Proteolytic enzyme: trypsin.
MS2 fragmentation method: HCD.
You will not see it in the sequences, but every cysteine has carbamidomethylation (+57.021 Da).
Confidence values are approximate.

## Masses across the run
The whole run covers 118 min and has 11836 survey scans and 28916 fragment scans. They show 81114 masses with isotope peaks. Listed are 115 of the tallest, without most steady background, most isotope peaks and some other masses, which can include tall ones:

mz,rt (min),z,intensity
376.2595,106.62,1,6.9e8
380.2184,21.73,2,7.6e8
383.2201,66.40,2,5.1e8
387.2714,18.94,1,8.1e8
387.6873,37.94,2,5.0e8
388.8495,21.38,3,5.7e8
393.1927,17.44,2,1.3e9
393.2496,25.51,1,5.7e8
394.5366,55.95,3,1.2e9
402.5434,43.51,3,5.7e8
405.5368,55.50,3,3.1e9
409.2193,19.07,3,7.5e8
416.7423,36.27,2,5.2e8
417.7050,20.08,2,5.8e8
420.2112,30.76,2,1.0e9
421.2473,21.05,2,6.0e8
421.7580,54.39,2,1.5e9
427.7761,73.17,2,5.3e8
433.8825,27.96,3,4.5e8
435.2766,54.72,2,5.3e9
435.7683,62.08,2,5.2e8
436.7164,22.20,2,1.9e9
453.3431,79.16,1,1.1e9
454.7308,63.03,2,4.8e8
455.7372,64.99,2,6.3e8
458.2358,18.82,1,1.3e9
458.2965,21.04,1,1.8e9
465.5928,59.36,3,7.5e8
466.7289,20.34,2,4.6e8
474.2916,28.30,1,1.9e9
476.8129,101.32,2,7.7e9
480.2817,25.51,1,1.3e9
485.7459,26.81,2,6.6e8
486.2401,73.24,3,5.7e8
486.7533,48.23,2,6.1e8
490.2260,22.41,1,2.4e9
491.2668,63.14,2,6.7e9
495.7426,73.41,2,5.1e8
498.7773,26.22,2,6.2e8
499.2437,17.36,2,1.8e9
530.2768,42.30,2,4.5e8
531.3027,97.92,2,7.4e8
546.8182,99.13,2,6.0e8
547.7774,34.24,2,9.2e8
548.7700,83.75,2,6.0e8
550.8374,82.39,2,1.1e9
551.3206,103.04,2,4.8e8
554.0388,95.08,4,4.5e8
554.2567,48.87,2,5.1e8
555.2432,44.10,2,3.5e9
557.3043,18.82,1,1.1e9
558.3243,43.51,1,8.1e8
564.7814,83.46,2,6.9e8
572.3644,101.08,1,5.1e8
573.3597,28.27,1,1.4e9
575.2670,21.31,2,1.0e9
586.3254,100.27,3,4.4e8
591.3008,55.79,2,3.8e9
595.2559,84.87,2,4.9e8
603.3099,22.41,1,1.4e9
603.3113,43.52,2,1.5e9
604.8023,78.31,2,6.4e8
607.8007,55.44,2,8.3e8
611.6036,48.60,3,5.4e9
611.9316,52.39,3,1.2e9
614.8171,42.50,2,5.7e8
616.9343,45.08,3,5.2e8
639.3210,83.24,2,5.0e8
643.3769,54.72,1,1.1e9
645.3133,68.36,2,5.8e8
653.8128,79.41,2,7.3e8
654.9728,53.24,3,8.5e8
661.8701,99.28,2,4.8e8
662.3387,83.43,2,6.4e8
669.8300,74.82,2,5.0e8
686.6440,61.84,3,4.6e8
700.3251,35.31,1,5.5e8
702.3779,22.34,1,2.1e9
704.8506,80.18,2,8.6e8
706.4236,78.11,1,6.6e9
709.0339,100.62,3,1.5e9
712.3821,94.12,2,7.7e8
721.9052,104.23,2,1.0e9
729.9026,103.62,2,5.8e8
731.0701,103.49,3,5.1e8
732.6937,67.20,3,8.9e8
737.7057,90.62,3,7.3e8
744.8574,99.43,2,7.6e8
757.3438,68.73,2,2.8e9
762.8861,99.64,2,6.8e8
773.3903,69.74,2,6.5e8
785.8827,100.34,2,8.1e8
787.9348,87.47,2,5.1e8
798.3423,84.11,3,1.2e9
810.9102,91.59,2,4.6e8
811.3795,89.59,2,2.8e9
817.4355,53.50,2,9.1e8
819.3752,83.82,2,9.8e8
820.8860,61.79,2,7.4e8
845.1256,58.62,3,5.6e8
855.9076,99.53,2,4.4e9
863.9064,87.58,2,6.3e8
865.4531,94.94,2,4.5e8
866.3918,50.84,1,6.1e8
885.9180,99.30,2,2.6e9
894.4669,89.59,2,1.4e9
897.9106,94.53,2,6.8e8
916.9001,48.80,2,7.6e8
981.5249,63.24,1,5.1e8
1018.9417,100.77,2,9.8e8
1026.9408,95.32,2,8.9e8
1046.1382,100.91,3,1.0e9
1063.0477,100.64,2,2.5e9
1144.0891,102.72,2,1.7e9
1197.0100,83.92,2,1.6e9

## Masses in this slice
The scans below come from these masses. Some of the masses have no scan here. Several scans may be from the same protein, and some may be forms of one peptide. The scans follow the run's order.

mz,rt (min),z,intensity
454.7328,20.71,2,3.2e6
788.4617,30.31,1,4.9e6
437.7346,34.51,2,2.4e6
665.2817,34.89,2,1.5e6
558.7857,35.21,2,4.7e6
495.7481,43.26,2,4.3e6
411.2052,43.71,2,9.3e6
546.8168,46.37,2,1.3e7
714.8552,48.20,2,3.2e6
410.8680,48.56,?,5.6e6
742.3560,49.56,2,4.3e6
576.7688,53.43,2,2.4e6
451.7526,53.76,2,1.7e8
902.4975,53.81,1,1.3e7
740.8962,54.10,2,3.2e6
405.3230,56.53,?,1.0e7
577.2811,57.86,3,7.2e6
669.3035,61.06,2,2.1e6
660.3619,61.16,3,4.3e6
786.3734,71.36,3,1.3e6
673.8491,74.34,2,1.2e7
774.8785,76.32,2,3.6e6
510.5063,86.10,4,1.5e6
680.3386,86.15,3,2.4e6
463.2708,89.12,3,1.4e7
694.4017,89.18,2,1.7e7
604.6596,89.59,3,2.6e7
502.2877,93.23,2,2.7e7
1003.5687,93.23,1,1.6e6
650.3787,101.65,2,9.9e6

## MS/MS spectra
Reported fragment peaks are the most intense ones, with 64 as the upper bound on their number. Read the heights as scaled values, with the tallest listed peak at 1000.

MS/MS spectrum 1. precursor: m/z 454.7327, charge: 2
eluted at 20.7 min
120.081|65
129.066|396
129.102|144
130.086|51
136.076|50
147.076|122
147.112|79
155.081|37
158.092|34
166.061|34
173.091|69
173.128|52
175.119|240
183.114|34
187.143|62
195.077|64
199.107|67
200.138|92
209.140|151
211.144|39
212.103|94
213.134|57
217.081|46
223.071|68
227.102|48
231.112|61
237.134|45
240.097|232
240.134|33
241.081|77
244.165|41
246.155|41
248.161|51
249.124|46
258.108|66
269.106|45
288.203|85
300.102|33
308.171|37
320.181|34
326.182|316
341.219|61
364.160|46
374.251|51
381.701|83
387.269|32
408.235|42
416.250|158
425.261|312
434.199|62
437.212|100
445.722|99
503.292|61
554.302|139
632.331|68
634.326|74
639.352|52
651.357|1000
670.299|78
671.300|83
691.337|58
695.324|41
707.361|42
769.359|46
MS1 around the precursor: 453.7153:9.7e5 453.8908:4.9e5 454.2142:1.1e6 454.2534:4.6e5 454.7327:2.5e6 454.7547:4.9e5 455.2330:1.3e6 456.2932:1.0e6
Suggested sequence: EQPEHLR (prob. 95%)
Fragment ions:
158.092 → y1-NH3
175.119 → y1
199.107 → int. PE-CO
227.102 → int. PE
240.097 → b2-H2O
241.081 → b2-NH3
258.108 → b2
288.203 → y2
326.182 → y5++
364.160 → int. PEH
381.701 → y6-NH3++
408.235 → y3-NH3
425.261 → y3
554.302 → y4
634.326 → y5-NH3
651.357 → y5

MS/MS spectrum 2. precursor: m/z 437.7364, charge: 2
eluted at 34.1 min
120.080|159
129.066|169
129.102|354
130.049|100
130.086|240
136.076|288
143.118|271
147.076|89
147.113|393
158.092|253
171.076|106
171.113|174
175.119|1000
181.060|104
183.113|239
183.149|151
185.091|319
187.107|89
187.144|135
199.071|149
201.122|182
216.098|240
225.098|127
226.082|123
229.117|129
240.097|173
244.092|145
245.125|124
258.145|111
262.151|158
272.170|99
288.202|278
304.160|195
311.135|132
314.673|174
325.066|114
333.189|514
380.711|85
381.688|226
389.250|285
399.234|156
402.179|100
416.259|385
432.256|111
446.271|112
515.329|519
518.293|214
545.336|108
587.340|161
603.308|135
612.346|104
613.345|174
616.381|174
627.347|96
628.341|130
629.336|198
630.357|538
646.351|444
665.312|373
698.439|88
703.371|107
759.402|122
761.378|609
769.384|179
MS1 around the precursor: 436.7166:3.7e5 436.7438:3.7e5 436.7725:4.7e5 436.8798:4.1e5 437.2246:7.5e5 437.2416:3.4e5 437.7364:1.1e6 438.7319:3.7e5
Suggested sequence: LDQETLR (prob. 90%) / LDQETIR (prob. 5%)
I/L variants: identical fragment masses.
Source protein: Ras-related protein Rab-32 (RAB32, Q13637)
Fragment ions under the best match:
158.092 → y1-NH3
175.119 → y1
201.122 → a2
229.117 → b2
288.202 → y2
314.673 → y5-H2O++
389.250 → y3
518.293 → y4
628.341 → y5-H2O
646.351 → y5
761.378 → y6
Apparently also in the isolation window: NEDVQLR (2+), giving b2 244.092, y3 416.259, y4 515.329, y5 630.357, y6 759.402

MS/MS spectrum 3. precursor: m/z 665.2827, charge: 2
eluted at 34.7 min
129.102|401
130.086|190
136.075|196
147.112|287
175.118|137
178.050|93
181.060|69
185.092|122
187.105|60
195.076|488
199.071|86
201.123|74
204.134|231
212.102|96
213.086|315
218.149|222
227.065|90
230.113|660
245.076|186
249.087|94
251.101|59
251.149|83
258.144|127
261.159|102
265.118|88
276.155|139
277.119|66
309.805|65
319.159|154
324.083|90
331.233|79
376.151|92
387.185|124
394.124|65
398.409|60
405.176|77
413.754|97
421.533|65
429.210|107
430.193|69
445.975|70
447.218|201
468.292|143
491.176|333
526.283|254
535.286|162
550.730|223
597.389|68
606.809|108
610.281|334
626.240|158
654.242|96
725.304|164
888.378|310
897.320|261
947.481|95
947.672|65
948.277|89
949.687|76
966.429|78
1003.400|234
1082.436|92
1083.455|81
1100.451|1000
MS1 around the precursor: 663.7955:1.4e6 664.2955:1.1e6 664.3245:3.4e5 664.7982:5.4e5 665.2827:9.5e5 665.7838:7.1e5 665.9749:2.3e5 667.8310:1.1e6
Suggested sequence: TQPDYDYQN[Deamidated]GK (prob. 99%)
Fragment ions:
129.102 → y1-H2O
130.086 → y1-NH3
136.075 → immonium Y
147.112 → y1
187.105 → y2-NH3
204.134 → y2
212.102 → b2-H2O
213.086 → b2-NH3
230.113 → b2
319.159 → y3
376.151 → int. PDY
394.124 → int. DYD
429.210 → y4-H2O
430.193 → y4-NH3
447.218 → y4
491.176 → int. PDYD
550.730 → y9++
610.281 → y5
654.242 → int. PDYDY
725.304 → y6
888.378 → y7
1003.400 → y8
1082.436 → y9-H2O
1100.451 → y9

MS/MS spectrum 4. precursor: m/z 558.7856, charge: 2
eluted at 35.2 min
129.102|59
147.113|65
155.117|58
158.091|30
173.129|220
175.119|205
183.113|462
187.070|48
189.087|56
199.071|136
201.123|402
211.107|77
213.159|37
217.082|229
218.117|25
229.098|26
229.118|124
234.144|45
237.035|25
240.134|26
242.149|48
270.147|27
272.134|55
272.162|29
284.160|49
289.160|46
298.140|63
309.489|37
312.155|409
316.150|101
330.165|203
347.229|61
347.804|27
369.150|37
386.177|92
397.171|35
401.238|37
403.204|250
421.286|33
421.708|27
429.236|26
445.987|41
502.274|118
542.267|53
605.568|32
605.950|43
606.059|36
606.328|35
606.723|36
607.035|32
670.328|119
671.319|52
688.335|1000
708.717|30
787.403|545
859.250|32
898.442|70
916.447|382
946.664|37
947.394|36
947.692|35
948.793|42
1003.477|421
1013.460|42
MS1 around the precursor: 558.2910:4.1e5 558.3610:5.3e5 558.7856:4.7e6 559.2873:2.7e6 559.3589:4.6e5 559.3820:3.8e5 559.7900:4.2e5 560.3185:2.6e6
Suggested sequence: LSEVEGVNNR (prob. 99%)
Fragment ions:
158.091 → y1-NH3
173.129 → a2
175.119 → y1
183.113 → b2-H2O
187.070 → int. EG
189.087 → int. SE-CO
199.071 → int. SE-H2O
201.123 → b2
211.107 → int. EV-H2O
217.082 → int. SE
229.118 → int. EV
272.134 → y2-NH3
289.160 → y2
298.140 → int. SEV-H2O
312.155 → b3-H2O
316.150 → int. SEV
330.165 → b3
386.177 → y3-NH3
401.238 → a4
403.204 → y3
429.236 → b4
502.274 → y4
542.267 → y5-NH3
670.328 → y6-H2O
688.335 → y6
787.403 → y7
898.442 → y8-H2O
916.447 → y8
1003.477 → y9

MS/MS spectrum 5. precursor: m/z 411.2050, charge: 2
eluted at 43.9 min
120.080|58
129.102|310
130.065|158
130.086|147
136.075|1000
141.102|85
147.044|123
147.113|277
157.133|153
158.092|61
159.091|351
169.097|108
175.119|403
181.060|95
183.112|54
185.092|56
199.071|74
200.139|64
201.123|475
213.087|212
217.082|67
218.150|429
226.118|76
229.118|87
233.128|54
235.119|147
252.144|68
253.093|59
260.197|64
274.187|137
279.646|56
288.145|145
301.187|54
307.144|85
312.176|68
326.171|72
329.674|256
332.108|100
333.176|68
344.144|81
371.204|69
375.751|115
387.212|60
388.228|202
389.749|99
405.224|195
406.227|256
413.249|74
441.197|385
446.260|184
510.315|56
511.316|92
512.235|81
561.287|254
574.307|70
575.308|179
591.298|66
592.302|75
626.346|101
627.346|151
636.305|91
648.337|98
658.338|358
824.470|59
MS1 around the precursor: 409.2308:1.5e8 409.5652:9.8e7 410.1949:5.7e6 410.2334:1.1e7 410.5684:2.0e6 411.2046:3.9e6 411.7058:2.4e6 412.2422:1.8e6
Suggested sequence: YPDLDAK (prob. 99%)
Fragment ions:
129.102 → y1-H2O
130.086 → y1-NH3
136.075 → immonium Y
147.113 → y1
200.139 → y2-H2O
201.123 → y2-NH3
218.150 → y2
233.128 → a2
326.171 → int. PDL
329.674 → y6++
333.176 → y3
344.144 → int. DLD
441.197 → int. PDLD
446.260 → y4
512.235 → int. PDLDA
561.287 → y5
658.338 → y6

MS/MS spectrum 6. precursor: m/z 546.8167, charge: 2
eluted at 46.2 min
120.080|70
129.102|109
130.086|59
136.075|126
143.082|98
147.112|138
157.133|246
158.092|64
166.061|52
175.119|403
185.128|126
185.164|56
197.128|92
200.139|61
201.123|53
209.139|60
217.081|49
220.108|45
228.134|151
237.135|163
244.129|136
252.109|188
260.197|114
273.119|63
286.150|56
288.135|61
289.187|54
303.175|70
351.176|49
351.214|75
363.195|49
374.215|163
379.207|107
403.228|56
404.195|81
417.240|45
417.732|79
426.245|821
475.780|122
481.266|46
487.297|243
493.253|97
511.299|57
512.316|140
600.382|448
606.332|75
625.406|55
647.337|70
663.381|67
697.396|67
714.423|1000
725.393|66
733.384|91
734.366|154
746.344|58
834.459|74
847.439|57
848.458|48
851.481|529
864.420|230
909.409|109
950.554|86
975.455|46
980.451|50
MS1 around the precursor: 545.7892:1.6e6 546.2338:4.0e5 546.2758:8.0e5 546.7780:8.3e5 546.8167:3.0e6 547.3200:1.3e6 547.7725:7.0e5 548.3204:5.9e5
Suggested sequence: AAVHNLLAQR (prob. 99%)
Fragment ions:
143.082 → b2
157.133 → int. LA-CO
158.092 → y1-NH3
175.119 → y1
185.128 → int. LA
200.139 → int. NL-CO
209.139 → int. VH-CO
228.134 → int. NL
237.135 → int. VH
252.109 → int. HN
286.150 → y2-NH3
303.175 → y2
351.176 → int. VHN
351.214 → b7-H2O++
374.215 → y3
379.207 → b4
417.732 → y7-NH3++
426.245 → y7++
475.780 → y8++
487.297 → y4
493.253 → b5
511.299 → y9++
600.382 → y5
606.332 → b6
697.396 → y6-NH3
714.423 → y6
834.459 → y7-NH3
851.481 → y7
950.554 → y8

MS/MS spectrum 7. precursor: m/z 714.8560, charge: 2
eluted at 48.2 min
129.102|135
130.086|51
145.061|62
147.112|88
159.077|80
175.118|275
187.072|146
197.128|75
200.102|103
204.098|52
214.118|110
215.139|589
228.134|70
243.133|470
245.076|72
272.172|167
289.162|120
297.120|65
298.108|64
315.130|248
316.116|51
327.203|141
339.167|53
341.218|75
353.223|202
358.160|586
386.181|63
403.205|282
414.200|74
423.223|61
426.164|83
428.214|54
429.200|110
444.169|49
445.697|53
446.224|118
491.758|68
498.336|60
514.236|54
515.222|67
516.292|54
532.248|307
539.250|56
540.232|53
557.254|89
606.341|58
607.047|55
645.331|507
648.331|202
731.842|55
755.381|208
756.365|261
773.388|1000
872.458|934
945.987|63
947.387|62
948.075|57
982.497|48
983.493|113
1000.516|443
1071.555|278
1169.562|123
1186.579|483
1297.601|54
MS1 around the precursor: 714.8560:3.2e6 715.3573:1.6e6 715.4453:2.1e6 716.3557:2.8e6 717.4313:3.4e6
Suggested sequence: LEDAQVQLENNR (prob. 99%)
Fragment ions:
159.077 → int. DA-CO
175.118 → y1
187.072 → int. DA
200.102 → int. AQ
215.139 → a2
228.134 → int. QV
243.133 → b2
245.076 → int. ED
289.162 → y2
315.130 → int. DAQ
316.116 → int. EDA
341.218 → int. VQL
358.160 → b3
386.181 → y3-NH3
403.205 → y3
414.200 → int. DAQV
429.200 → b4
444.169 → int. EDAQ
491.758 → y8-H2O++
514.236 → y4-H2O
515.222 → y4-NH3
532.248 → y4
539.250 → b5-H2O
540.232 → b5-NH3
557.254 → b5
645.331 → y5
755.381 → y6-H2O
756.365 → y6-NH3
773.388 → y6
872.458 → y7
982.497 → y8-H2O
983.493 → y8-NH3
1000.516 → y8
1071.555 → y9
1169.562 → y10-NH3
1186.579 → y10
1297.601 → y11-H2O

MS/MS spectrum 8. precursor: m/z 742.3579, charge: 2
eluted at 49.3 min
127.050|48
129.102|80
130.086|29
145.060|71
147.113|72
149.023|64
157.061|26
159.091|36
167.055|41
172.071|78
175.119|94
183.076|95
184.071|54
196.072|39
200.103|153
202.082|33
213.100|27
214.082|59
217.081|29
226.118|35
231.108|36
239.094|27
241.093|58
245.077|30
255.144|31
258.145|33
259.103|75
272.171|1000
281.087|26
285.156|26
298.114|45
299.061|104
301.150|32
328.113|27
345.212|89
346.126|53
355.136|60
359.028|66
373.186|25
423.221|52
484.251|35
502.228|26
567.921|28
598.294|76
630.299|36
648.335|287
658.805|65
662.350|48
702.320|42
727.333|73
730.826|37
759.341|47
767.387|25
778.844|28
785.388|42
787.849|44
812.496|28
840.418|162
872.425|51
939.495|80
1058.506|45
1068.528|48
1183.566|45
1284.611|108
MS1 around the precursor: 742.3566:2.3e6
Suggested sequence: AQTN[Deamidated]EVLENPDPR (prob. 99%)
Fragment ions:
175.119 → y1
183.076 → b2-NH3
200.103 → b2
217.081 → int. TN[Deamidated]
245.077 → int. N[Deamidated]E
255.144 → y2-NH3
272.171 → y2
301.150 → b3
328.113 → int. TN[Deamidated]E-H2O
346.126 → int. TN[Deamidated]E
484.251 → y4
598.294 → y5
727.333 → y6
840.418 → y7
939.495 → y8
1068.528 → y9
1183.566 → y10
1284.611 → y11

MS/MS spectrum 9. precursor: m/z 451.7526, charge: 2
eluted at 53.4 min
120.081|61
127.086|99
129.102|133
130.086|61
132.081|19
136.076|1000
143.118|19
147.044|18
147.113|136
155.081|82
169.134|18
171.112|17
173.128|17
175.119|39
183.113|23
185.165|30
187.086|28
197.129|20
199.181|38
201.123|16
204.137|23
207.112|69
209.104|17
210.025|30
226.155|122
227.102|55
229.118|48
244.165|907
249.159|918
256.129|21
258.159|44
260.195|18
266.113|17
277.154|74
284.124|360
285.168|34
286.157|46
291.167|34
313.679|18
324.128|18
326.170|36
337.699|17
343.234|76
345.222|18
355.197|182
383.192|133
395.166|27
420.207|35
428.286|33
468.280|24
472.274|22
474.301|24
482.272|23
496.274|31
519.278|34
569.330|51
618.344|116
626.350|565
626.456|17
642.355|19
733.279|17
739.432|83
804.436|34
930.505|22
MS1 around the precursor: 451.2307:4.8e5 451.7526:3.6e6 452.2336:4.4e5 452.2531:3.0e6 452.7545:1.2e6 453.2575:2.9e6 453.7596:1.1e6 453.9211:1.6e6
Suggested sequence: YIGPEVPK (prob. 99%)
Fragment ions:
127.086 → int. GP-CO
129.102 → y1-H2O
130.086 → y1-NH3
136.076 → immonium Y
143.118 → int. IG-CO
147.113 → y1
155.081 → int. GP
169.134 → int. VP-CO
171.112 → int. IG
197.129 → int. VP
201.123 → int. EV-CO
226.155 → y2-H2O
227.102 → int. PE
229.118 → int. EV
244.165 → y2
249.159 → a2
266.113 → int. GPE-H2O
277.154 → b2
284.124 → int. GPE
285.168 → y5++
313.679 → y6++
326.170 → int. PEV
343.234 → y3
383.192 → int. GPEV
472.274 → y4
569.330 → y5
626.350 → y6
739.432 → y7

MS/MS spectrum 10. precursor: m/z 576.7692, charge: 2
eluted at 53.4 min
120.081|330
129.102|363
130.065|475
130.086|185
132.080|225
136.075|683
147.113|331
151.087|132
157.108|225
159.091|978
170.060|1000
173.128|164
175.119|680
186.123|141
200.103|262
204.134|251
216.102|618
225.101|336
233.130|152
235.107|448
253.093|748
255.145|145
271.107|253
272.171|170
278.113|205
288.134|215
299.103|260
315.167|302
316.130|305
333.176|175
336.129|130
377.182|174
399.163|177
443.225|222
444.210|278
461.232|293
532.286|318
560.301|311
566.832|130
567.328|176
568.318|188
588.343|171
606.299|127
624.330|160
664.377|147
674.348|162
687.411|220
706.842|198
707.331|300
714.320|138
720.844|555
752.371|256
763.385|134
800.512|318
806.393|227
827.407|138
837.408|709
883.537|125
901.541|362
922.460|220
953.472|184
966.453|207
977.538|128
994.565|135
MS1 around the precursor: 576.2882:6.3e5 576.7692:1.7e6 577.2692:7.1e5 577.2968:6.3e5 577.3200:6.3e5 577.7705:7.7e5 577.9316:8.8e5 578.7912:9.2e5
Suggested sequence: WEYNVQEGK (prob. 99%)
Fragment ions:
129.102 → y1-H2O
130.086 → y1-NH3
136.075 → immonium Y
147.113 → y1
159.091 → immonium W
186.123 → y2-H2O
204.134 → y2
288.134 → a2
315.167 → y3-H2O
316.130 → b2
333.176 → y3
377.182 → int. YNV
443.225 → y4-H2O
444.210 → y4-NH3
461.232 → y4
560.301 → y5
674.348 → y6
837.408 → y7
966.453 → y8

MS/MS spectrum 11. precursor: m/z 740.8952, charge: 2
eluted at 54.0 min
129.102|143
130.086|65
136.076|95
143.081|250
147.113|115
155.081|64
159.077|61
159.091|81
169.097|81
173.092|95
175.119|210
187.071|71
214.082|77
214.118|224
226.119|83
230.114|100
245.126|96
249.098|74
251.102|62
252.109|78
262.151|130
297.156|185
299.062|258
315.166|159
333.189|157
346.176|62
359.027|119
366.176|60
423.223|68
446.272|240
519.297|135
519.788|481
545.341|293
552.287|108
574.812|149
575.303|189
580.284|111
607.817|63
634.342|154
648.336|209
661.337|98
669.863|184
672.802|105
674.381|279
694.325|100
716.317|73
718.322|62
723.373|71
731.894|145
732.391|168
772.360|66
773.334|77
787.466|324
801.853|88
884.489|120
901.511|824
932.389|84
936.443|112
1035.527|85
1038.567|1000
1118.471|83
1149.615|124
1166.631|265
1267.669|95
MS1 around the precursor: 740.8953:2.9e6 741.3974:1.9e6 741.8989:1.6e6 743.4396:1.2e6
Suggested sequence: no confident match

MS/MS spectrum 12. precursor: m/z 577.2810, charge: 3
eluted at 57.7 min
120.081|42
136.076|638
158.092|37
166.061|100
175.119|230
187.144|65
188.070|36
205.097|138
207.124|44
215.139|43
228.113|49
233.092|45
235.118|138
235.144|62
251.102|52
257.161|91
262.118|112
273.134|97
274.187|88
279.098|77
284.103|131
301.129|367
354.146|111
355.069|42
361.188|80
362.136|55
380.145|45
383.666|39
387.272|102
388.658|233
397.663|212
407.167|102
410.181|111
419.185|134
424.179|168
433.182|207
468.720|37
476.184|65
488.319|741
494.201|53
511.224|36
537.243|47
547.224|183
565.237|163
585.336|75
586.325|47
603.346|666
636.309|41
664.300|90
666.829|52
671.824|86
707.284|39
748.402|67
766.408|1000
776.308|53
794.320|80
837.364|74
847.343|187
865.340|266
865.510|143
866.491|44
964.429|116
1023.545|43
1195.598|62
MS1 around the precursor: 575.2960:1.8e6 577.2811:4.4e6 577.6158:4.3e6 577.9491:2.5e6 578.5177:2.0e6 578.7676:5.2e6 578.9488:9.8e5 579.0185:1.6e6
Suggested sequence: YHPHGDSAVYDTIVR (prob. 99%)
Fragment ions:
136.076 → immonium Y
158.092 → y1-NH3
175.119 → y1
187.144 → int. TI-CO
207.124 → int. HP-CO
215.139 → int. TI
235.118 → int. HP
251.102 → int. YD-CO
257.161 → y2-NH3
273.134 → a2
274.187 → y2
279.098 → int. YD
301.129 → b2
354.146 → b6++
362.136 → int. YDT-H2O
380.145 → int. YDT
387.272 → y3
388.658 → b7-H2O++
397.663 → b7++
407.167 → int. PHGD
424.179 → b8-H2O++
433.182 → b8++
488.319 → y4
494.201 → int. PHGDS
565.237 → int. PHGDSA
585.336 → y5-H2O
603.346 → y5
666.829 → y12++
707.284 → b6
748.402 → y6-H2O
766.408 → y6
776.308 → b7-H2O
794.320 → b7
847.343 → b8-H2O
964.429 → b9
1023.545 → y9
1195.598 → y11

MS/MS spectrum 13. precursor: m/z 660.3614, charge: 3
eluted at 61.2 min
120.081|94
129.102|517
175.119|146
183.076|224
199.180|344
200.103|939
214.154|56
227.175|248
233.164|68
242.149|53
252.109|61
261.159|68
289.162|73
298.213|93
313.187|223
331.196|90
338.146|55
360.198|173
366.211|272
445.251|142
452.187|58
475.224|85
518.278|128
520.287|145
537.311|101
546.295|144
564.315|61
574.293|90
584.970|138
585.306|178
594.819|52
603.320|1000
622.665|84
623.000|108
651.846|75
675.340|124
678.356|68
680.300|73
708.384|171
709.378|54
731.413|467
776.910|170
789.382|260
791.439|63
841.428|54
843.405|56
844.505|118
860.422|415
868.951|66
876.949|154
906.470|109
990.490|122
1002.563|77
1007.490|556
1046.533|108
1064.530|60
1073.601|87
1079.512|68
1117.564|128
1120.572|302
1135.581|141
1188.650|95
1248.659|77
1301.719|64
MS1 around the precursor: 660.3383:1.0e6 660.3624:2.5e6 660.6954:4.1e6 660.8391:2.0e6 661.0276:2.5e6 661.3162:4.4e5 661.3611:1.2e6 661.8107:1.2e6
Suggested sequence: no peptide assigned

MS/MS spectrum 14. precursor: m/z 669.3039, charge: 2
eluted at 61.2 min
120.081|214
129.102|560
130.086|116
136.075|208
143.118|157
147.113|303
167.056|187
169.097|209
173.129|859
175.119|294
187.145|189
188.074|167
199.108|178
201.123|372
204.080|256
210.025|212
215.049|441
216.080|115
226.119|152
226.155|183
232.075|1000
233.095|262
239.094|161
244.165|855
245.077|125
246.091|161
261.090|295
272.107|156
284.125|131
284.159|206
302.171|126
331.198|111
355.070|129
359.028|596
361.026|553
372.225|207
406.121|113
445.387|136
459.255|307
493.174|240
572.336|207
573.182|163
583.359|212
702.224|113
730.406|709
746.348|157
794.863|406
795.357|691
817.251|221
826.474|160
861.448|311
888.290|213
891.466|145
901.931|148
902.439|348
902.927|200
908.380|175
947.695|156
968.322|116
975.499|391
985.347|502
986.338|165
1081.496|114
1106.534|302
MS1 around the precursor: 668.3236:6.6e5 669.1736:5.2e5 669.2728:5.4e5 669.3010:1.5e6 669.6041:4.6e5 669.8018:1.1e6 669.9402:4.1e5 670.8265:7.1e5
Suggested sequence: ACMNMGTLSGAPK (prob. 99%)
Fragment ions:
129.102 → y1-H2O
130.086 → y1-NH3
147.113 → y1
204.080 → a2
226.119 → int. GAP
226.155 → y2-H2O
232.075 → b2
244.165 → y2
284.159 → int. TLS-H2O
302.171 → int. TLS
372.225 → y4
406.121 → int. CMN
459.255 → y5
572.336 → y6
730.406 → y8
861.448 → y9
975.499 → y10
1106.534 → y11

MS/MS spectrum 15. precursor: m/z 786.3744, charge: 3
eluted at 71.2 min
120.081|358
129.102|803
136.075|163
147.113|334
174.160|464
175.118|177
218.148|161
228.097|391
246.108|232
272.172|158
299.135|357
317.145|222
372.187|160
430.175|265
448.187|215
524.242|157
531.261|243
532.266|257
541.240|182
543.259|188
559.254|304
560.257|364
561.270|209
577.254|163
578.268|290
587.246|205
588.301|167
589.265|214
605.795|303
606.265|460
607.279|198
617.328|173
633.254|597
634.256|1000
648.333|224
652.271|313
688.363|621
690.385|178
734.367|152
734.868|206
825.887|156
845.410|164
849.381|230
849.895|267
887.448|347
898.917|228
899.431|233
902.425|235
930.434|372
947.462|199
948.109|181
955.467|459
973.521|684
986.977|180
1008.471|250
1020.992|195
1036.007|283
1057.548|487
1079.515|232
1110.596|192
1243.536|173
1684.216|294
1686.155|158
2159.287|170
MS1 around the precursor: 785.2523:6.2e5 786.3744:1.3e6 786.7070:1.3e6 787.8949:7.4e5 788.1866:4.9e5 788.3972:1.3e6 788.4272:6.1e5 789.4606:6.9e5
Suggested sequence: AGTAM[Oxidation]LVDDYGHHPTEVDATIK (prob. 90%)
Fragment ions:
129.102 → y1-H2O
136.075 → immonium Y
147.113 → y1
430.175 → b5-H2O
448.187 → b5
543.259 → b6-H2O
561.270 → b6
734.367 → y13++
734.868 → y13++ 13C
849.381 → y15++
898.917 → y16++
955.467 → y17++
973.521 → y9
1110.596 → y10

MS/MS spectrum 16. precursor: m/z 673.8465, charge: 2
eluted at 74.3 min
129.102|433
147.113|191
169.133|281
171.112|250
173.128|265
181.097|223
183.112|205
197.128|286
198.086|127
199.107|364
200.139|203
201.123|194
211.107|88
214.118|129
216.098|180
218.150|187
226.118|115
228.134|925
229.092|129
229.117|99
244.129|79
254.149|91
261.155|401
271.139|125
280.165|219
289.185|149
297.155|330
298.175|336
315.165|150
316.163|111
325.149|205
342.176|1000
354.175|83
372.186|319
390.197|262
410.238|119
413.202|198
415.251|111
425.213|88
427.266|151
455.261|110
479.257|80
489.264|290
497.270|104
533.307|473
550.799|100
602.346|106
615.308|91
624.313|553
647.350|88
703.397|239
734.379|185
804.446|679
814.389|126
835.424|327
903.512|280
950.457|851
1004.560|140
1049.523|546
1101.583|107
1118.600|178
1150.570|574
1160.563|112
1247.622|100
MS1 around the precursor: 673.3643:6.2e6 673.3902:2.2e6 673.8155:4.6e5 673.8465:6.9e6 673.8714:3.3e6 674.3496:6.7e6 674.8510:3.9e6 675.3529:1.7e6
Suggested sequence: VPTVDTSNPFAAK (prob. 90%)
Fragment ions:
129.102 → y1-H2O
147.113 → y1
169.133 → a2
197.128 → b2
200.139 → y2-H2O
201.123 → y2-NH3
218.150 → y2
280.165 → b3-H2O
289.185 → y3
298.175 → b3
316.163 → int. PFA
413.202 → int. PTVD
533.307 → y5
615.308 → y12-H2O++
624.313 → y12++
647.350 → y6
734.379 → y7
814.389 → b8
835.424 → y8
950.457 → y9
1049.523 → y10
1150.570 → y11
1247.622 → y12
Apparently also in the isolation window: AGVNTVTTLVENK (2+), giving b3 228.134, y2 261.155, b4 342.176, y3 390.197, y4 489.264, y5 602.346, y6 703.397, y7 804.446, y8 903.512, y9 1004.560, y10 1118.600

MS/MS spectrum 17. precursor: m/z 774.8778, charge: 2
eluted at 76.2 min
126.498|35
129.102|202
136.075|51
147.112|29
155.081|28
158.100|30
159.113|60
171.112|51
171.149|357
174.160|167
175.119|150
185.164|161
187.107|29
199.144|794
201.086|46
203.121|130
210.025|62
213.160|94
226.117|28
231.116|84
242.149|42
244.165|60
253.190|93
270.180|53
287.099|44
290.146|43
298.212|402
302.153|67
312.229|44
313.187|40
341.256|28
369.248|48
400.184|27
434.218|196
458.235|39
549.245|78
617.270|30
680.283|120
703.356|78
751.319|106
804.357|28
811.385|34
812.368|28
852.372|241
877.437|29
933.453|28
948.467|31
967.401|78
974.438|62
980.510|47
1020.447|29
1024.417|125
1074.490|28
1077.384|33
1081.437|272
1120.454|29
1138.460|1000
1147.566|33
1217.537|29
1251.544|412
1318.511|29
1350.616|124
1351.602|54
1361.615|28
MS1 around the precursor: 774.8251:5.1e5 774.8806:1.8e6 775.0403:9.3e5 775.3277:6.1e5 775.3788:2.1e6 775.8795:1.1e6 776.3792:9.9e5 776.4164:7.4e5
Suggested sequence: VVVLGGGDTAMDCVR (prob. 99%)
Fragment ions:
171.112 → int. LG
171.149 → a2
175.119 → y1
185.164 → int. VL-CO
199.144 → b2
213.160 → int. VL
270.180 → int. VLG
287.099 → int. GGGD
298.212 → b3
312.229 → int. VVL
369.248 → int. VVLG
434.218 → y3
549.245 → y4
617.270 → y12-H2O++
680.283 → y5
751.319 → y6
852.372 → y7
967.401 → y8
1024.417 → y9
1081.437 → y10
1120.454 → y11-H2O
1138.460 → y11
1251.544 → y12
1350.616 → y13

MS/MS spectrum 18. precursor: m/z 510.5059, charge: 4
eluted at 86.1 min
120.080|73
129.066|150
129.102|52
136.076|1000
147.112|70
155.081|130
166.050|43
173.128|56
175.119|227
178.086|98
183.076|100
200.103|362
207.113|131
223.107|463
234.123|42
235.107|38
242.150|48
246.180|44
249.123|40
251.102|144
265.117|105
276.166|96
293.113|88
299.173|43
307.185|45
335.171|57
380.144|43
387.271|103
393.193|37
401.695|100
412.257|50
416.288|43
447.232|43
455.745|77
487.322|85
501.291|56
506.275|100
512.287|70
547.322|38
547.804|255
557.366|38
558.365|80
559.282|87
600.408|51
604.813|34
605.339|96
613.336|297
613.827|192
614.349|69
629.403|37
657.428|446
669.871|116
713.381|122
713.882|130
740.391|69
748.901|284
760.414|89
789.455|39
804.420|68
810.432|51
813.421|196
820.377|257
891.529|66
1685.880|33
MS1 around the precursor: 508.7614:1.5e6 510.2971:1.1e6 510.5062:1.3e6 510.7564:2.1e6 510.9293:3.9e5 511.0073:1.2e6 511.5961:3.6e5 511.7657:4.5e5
Suggested sequence: YSYEASLMALHDRDVIR (prob. 99%)
Fragment ions:
136.076 → immonium Y
175.119 → y1
223.107 → a2
251.102 → b2
265.117 → int. YE-CO
293.113 → int. YE
380.144 → int. SYE
387.271 → y3
447.232 → y7-NH3++
455.745 → y7++
512.287 → y8++
547.804 → y9++
604.813 → y10-NH3++
669.871 → y11++
713.381 → y12++
713.882 → y12++ 13C
740.391 → y13-NH3++
748.901 → y13++
804.420 → y14-H2O++
813.421 → y14++

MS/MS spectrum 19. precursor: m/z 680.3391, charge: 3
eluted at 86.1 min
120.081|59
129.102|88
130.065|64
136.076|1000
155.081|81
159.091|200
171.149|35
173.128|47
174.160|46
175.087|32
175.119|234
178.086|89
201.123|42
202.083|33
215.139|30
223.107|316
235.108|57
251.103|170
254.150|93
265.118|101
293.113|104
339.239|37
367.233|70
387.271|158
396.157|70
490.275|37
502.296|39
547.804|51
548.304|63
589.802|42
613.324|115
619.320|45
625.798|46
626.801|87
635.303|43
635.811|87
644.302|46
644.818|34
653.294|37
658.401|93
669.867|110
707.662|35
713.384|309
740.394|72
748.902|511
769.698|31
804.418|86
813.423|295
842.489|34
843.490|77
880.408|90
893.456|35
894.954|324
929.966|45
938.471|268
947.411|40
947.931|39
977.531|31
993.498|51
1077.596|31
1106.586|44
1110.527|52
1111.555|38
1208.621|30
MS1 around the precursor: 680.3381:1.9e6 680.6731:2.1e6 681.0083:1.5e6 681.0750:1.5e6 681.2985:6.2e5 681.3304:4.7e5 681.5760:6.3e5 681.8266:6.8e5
The same neutral mass as scan 18, at another charge and at about the same time. Shared peaks include that scan's b2, y1, y3, y9++, y11++, y12++, y13++ and y14++.
Suggested sequence: YSYEASLMALHDRDVIR (prob. 99%)
Fragment ions:
136.076 → immonium Y
173.128 → int. SL-CO
175.119 → y1
201.123 → int. SL
223.107 → a2
251.103 → b2
265.118 → int. YE-CO
293.113 → int. YE
387.271 → y3
396.157 → b3-H2O
502.296 → y4
547.804 → y9++
548.304 → y9++ 13C
613.324 → y10++
658.401 → y5
669.867 → y11++
713.384 → y12++
740.394 → y13-NH3++
748.902 → y13++
804.418 → y14-H2O++
813.423 → y14++
893.456 → y7-NH3
894.954 → y15++
929.966 → y16-NH3++
938.471 → y16++
1208.621 → y10-NH3

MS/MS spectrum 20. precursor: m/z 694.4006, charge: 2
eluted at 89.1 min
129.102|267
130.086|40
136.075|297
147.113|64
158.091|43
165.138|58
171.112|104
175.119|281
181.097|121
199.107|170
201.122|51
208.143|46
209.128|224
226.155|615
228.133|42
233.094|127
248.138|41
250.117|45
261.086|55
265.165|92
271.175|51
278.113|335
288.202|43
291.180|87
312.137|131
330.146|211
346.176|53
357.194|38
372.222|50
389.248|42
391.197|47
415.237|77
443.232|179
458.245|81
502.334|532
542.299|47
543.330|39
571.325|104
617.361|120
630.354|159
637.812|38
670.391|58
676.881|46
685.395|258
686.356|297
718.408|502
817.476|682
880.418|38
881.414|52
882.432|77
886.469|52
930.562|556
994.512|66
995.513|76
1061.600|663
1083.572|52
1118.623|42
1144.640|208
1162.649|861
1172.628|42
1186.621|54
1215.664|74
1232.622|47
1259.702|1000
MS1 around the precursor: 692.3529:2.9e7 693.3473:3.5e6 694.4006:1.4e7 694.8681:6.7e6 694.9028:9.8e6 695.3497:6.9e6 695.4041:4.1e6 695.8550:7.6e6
Suggested sequence: KPTMLVTDLTLR (prob. 99%)
Fragment ions:
158.091 → y1-NH3
171.112 → int. PT-CO
175.119 → y1
181.097 → int. PT-H2O
199.107 → int. PT
201.122 → int. VT
208.143 → b2-H2O
209.128 → b2-NH3
226.155 → b2
233.094 → int. TM
271.175 → y2-NH3
288.202 → y2
312.137 → int. PTM-H2O
330.146 → int. PTM
346.176 → int. TML
372.222 → y3-NH3
389.248 → y3
443.232 → int. PTML
458.245 → b4
502.334 → y4
542.299 → int. PTMLV
543.330 → a5
571.325 → b5
617.361 → y5
630.354 → y11++
670.391 → b6
685.395 → p-H2O++
718.408 → y6
817.476 → y7
886.469 → b8
930.562 → y8
1061.600 → y9
1083.572 → b10-NH3
1144.640 → y10-H2O
1162.649 → y10
1259.702 → y11

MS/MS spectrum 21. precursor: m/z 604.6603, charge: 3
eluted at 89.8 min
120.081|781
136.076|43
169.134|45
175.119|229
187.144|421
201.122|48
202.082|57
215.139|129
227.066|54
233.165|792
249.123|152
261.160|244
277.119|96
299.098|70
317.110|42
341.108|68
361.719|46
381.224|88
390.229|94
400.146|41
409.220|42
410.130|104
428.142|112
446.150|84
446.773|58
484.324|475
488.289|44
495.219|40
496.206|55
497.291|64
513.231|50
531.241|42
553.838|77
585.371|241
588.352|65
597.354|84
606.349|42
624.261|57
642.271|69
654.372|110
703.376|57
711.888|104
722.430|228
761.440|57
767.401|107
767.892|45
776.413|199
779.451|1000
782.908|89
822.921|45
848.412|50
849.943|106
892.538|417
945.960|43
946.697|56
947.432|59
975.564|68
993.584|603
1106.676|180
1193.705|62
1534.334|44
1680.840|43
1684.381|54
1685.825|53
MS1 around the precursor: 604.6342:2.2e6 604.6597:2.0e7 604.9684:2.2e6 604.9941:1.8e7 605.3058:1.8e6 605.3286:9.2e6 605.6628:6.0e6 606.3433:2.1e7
Suggested sequence: IFEDNSLTIGHTPLVR (prob. 99%)
Fragment ions:
120.081 → immonium F
175.119 → y1
187.144 → int. LT-CO
201.122 → int. SL
202.082 → int. NS
215.139 → int. LT
233.165 → a2
249.123 → int. FE-CO
261.160 → b2
277.119 → int. FE
299.098 → int. DNS-H2O
317.110 → int. DNS
361.719 → y6++
381.224 → y7-H2O++
390.229 → y7++
409.220 → int. TIGH
446.150 → int. EDNS
446.773 → y8++
484.324 → y4
488.289 → y9-H2O++
497.291 → y9++
553.838 → y10++
585.371 → y5
588.352 → y11-H2O++
597.354 → y11++
654.372 → y12++
703.376 → y13-NH3++
711.888 → y13++
722.430 → y6
761.440 → y7-H2O
767.401 → y14-H2O++
767.892 → y14-NH3++
776.413 → y14++
779.451 → y7
849.943 → y15++
892.538 → y8
975.564 → y9-H2O
993.584 → y9
1106.676 → y10
1193.705 → y11

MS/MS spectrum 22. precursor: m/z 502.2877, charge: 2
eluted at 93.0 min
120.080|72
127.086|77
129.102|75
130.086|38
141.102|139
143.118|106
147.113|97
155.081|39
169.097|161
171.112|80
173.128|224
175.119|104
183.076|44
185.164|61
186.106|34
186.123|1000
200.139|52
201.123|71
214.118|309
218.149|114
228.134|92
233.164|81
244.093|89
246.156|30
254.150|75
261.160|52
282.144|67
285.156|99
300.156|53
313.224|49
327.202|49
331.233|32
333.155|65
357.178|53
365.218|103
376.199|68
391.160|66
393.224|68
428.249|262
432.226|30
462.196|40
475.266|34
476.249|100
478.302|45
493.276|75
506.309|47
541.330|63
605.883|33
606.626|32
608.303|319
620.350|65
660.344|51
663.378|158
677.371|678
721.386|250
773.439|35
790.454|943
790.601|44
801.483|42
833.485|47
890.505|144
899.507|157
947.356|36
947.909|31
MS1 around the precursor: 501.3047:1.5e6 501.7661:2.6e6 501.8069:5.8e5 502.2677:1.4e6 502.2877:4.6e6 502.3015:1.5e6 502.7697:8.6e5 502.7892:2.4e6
Suggested sequence: NVIGNIFAR (prob. 99%)
Fragment ions:
120.080 → immonium F
143.118 → int. IG-CO
171.112 → int. IG
175.119 → y1
186.123 → a2
200.139 → int. NI-CO
214.118 → b2
228.134 → int. NI
233.164 → int. IF-CO
246.156 → y2
261.160 → int. IF
285.156 → int. IGN
327.202 → b3
376.199 → y3-NH3
393.224 → y3
432.226 → int. GNIF
493.276 → p-H2O++
506.309 → y4
620.350 → y5
660.344 → y6-NH3
677.371 → y6
790.454 → y7

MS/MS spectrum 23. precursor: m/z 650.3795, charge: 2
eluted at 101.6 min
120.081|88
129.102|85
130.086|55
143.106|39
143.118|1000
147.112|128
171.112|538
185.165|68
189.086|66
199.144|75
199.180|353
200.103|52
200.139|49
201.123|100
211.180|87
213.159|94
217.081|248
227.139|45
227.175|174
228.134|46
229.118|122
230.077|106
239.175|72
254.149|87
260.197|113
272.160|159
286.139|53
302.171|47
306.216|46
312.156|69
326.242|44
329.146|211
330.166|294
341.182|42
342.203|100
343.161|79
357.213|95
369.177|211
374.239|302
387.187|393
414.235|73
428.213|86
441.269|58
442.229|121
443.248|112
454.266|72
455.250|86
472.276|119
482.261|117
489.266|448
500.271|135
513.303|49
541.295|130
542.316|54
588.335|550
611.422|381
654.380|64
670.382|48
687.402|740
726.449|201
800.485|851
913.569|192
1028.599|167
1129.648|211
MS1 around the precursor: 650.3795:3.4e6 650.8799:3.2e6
Suggested sequence: GITDILVVDNLK (prob. 99%)
Fragment ions:
129.102 → y1-H2O
130.086 → y1-NH3
143.118 → a2
147.112 → y1
171.112 → b2
185.165 → int. LV-CO
189.086 → int. TD-CO
199.144 → int. VV
199.180 → int. IL-CO
200.139 → int. NL-CO
201.123 → int. DI-CO
213.159 → int. LV
217.081 → int. TD
227.175 → int. IL
228.134 → int. NL
229.118 → int. DI
230.077 → int. DN
254.149 → b3-H2O
260.197 → y2
272.160 → b3
312.156 → int. ITD-H2O
326.242 → int. ILV
329.146 → int. VDN
330.166 → int. ITD
342.203 → int. DIL
343.161 → int. DNL
357.213 → y3-NH3
369.177 → b4-H2O
374.239 → y3
387.187 → b4
428.213 → int. VVDN
441.269 → int. DILV
442.229 → int. VDNL
443.248 → int. ITDI
472.276 → a5
482.261 → b5-H2O
489.266 → y4
500.271 → b5
588.335 → y5
670.382 → y6-NH3
687.402 → y6
800.485 → y7
913.569 → y8
1028.599 → y9
1129.648 → y10

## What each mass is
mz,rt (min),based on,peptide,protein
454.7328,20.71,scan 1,EQPEHLR,-
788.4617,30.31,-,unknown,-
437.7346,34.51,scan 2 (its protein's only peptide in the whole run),LDQETLR,RAB32 (rests on one peptide)
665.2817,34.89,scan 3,TQPDYDYQN[Deamidated]GK,-
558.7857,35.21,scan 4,LSEVEGVNNR,-
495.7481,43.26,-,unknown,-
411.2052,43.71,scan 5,YPDLDAK,-
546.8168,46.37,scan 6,AAVHNLLAQR,-
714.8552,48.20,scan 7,LEDAQVQLENNR,-
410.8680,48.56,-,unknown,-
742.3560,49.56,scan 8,AQTN[Deamidated]EVLENPDPR,-
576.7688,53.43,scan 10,WEYNVQEGK,-
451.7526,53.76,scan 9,YIGPEVPK,-
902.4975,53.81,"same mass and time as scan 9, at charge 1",YIGPEVPK,-
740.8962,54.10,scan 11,unknown,-
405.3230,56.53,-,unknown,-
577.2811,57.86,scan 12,YHPHGDSAVYDTIVR,-
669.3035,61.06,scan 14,ACMNMGTLSGAPK,-
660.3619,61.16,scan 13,unknown,-
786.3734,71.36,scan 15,AGTAM[Oxidation]LVDDYGHHPTEVDATIK,-
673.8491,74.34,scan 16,VPTVDTSNPFAAK,-
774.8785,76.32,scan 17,VVVLGGGDTAMDCVR,-
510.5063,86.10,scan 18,YSYEASLMALHDRDVIR,-
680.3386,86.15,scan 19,YSYEASLMALHDRDVIR,-
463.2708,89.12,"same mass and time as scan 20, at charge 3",KPTMLVTDLTLR,-
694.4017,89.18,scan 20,KPTMLVTDLTLR,-
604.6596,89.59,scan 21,IFEDNSLTIGHTPLVR,-
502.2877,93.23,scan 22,NVIGNIFAR,-
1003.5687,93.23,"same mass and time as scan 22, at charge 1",NVIGNIFAR,-
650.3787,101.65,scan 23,GITDILVVDNLK,-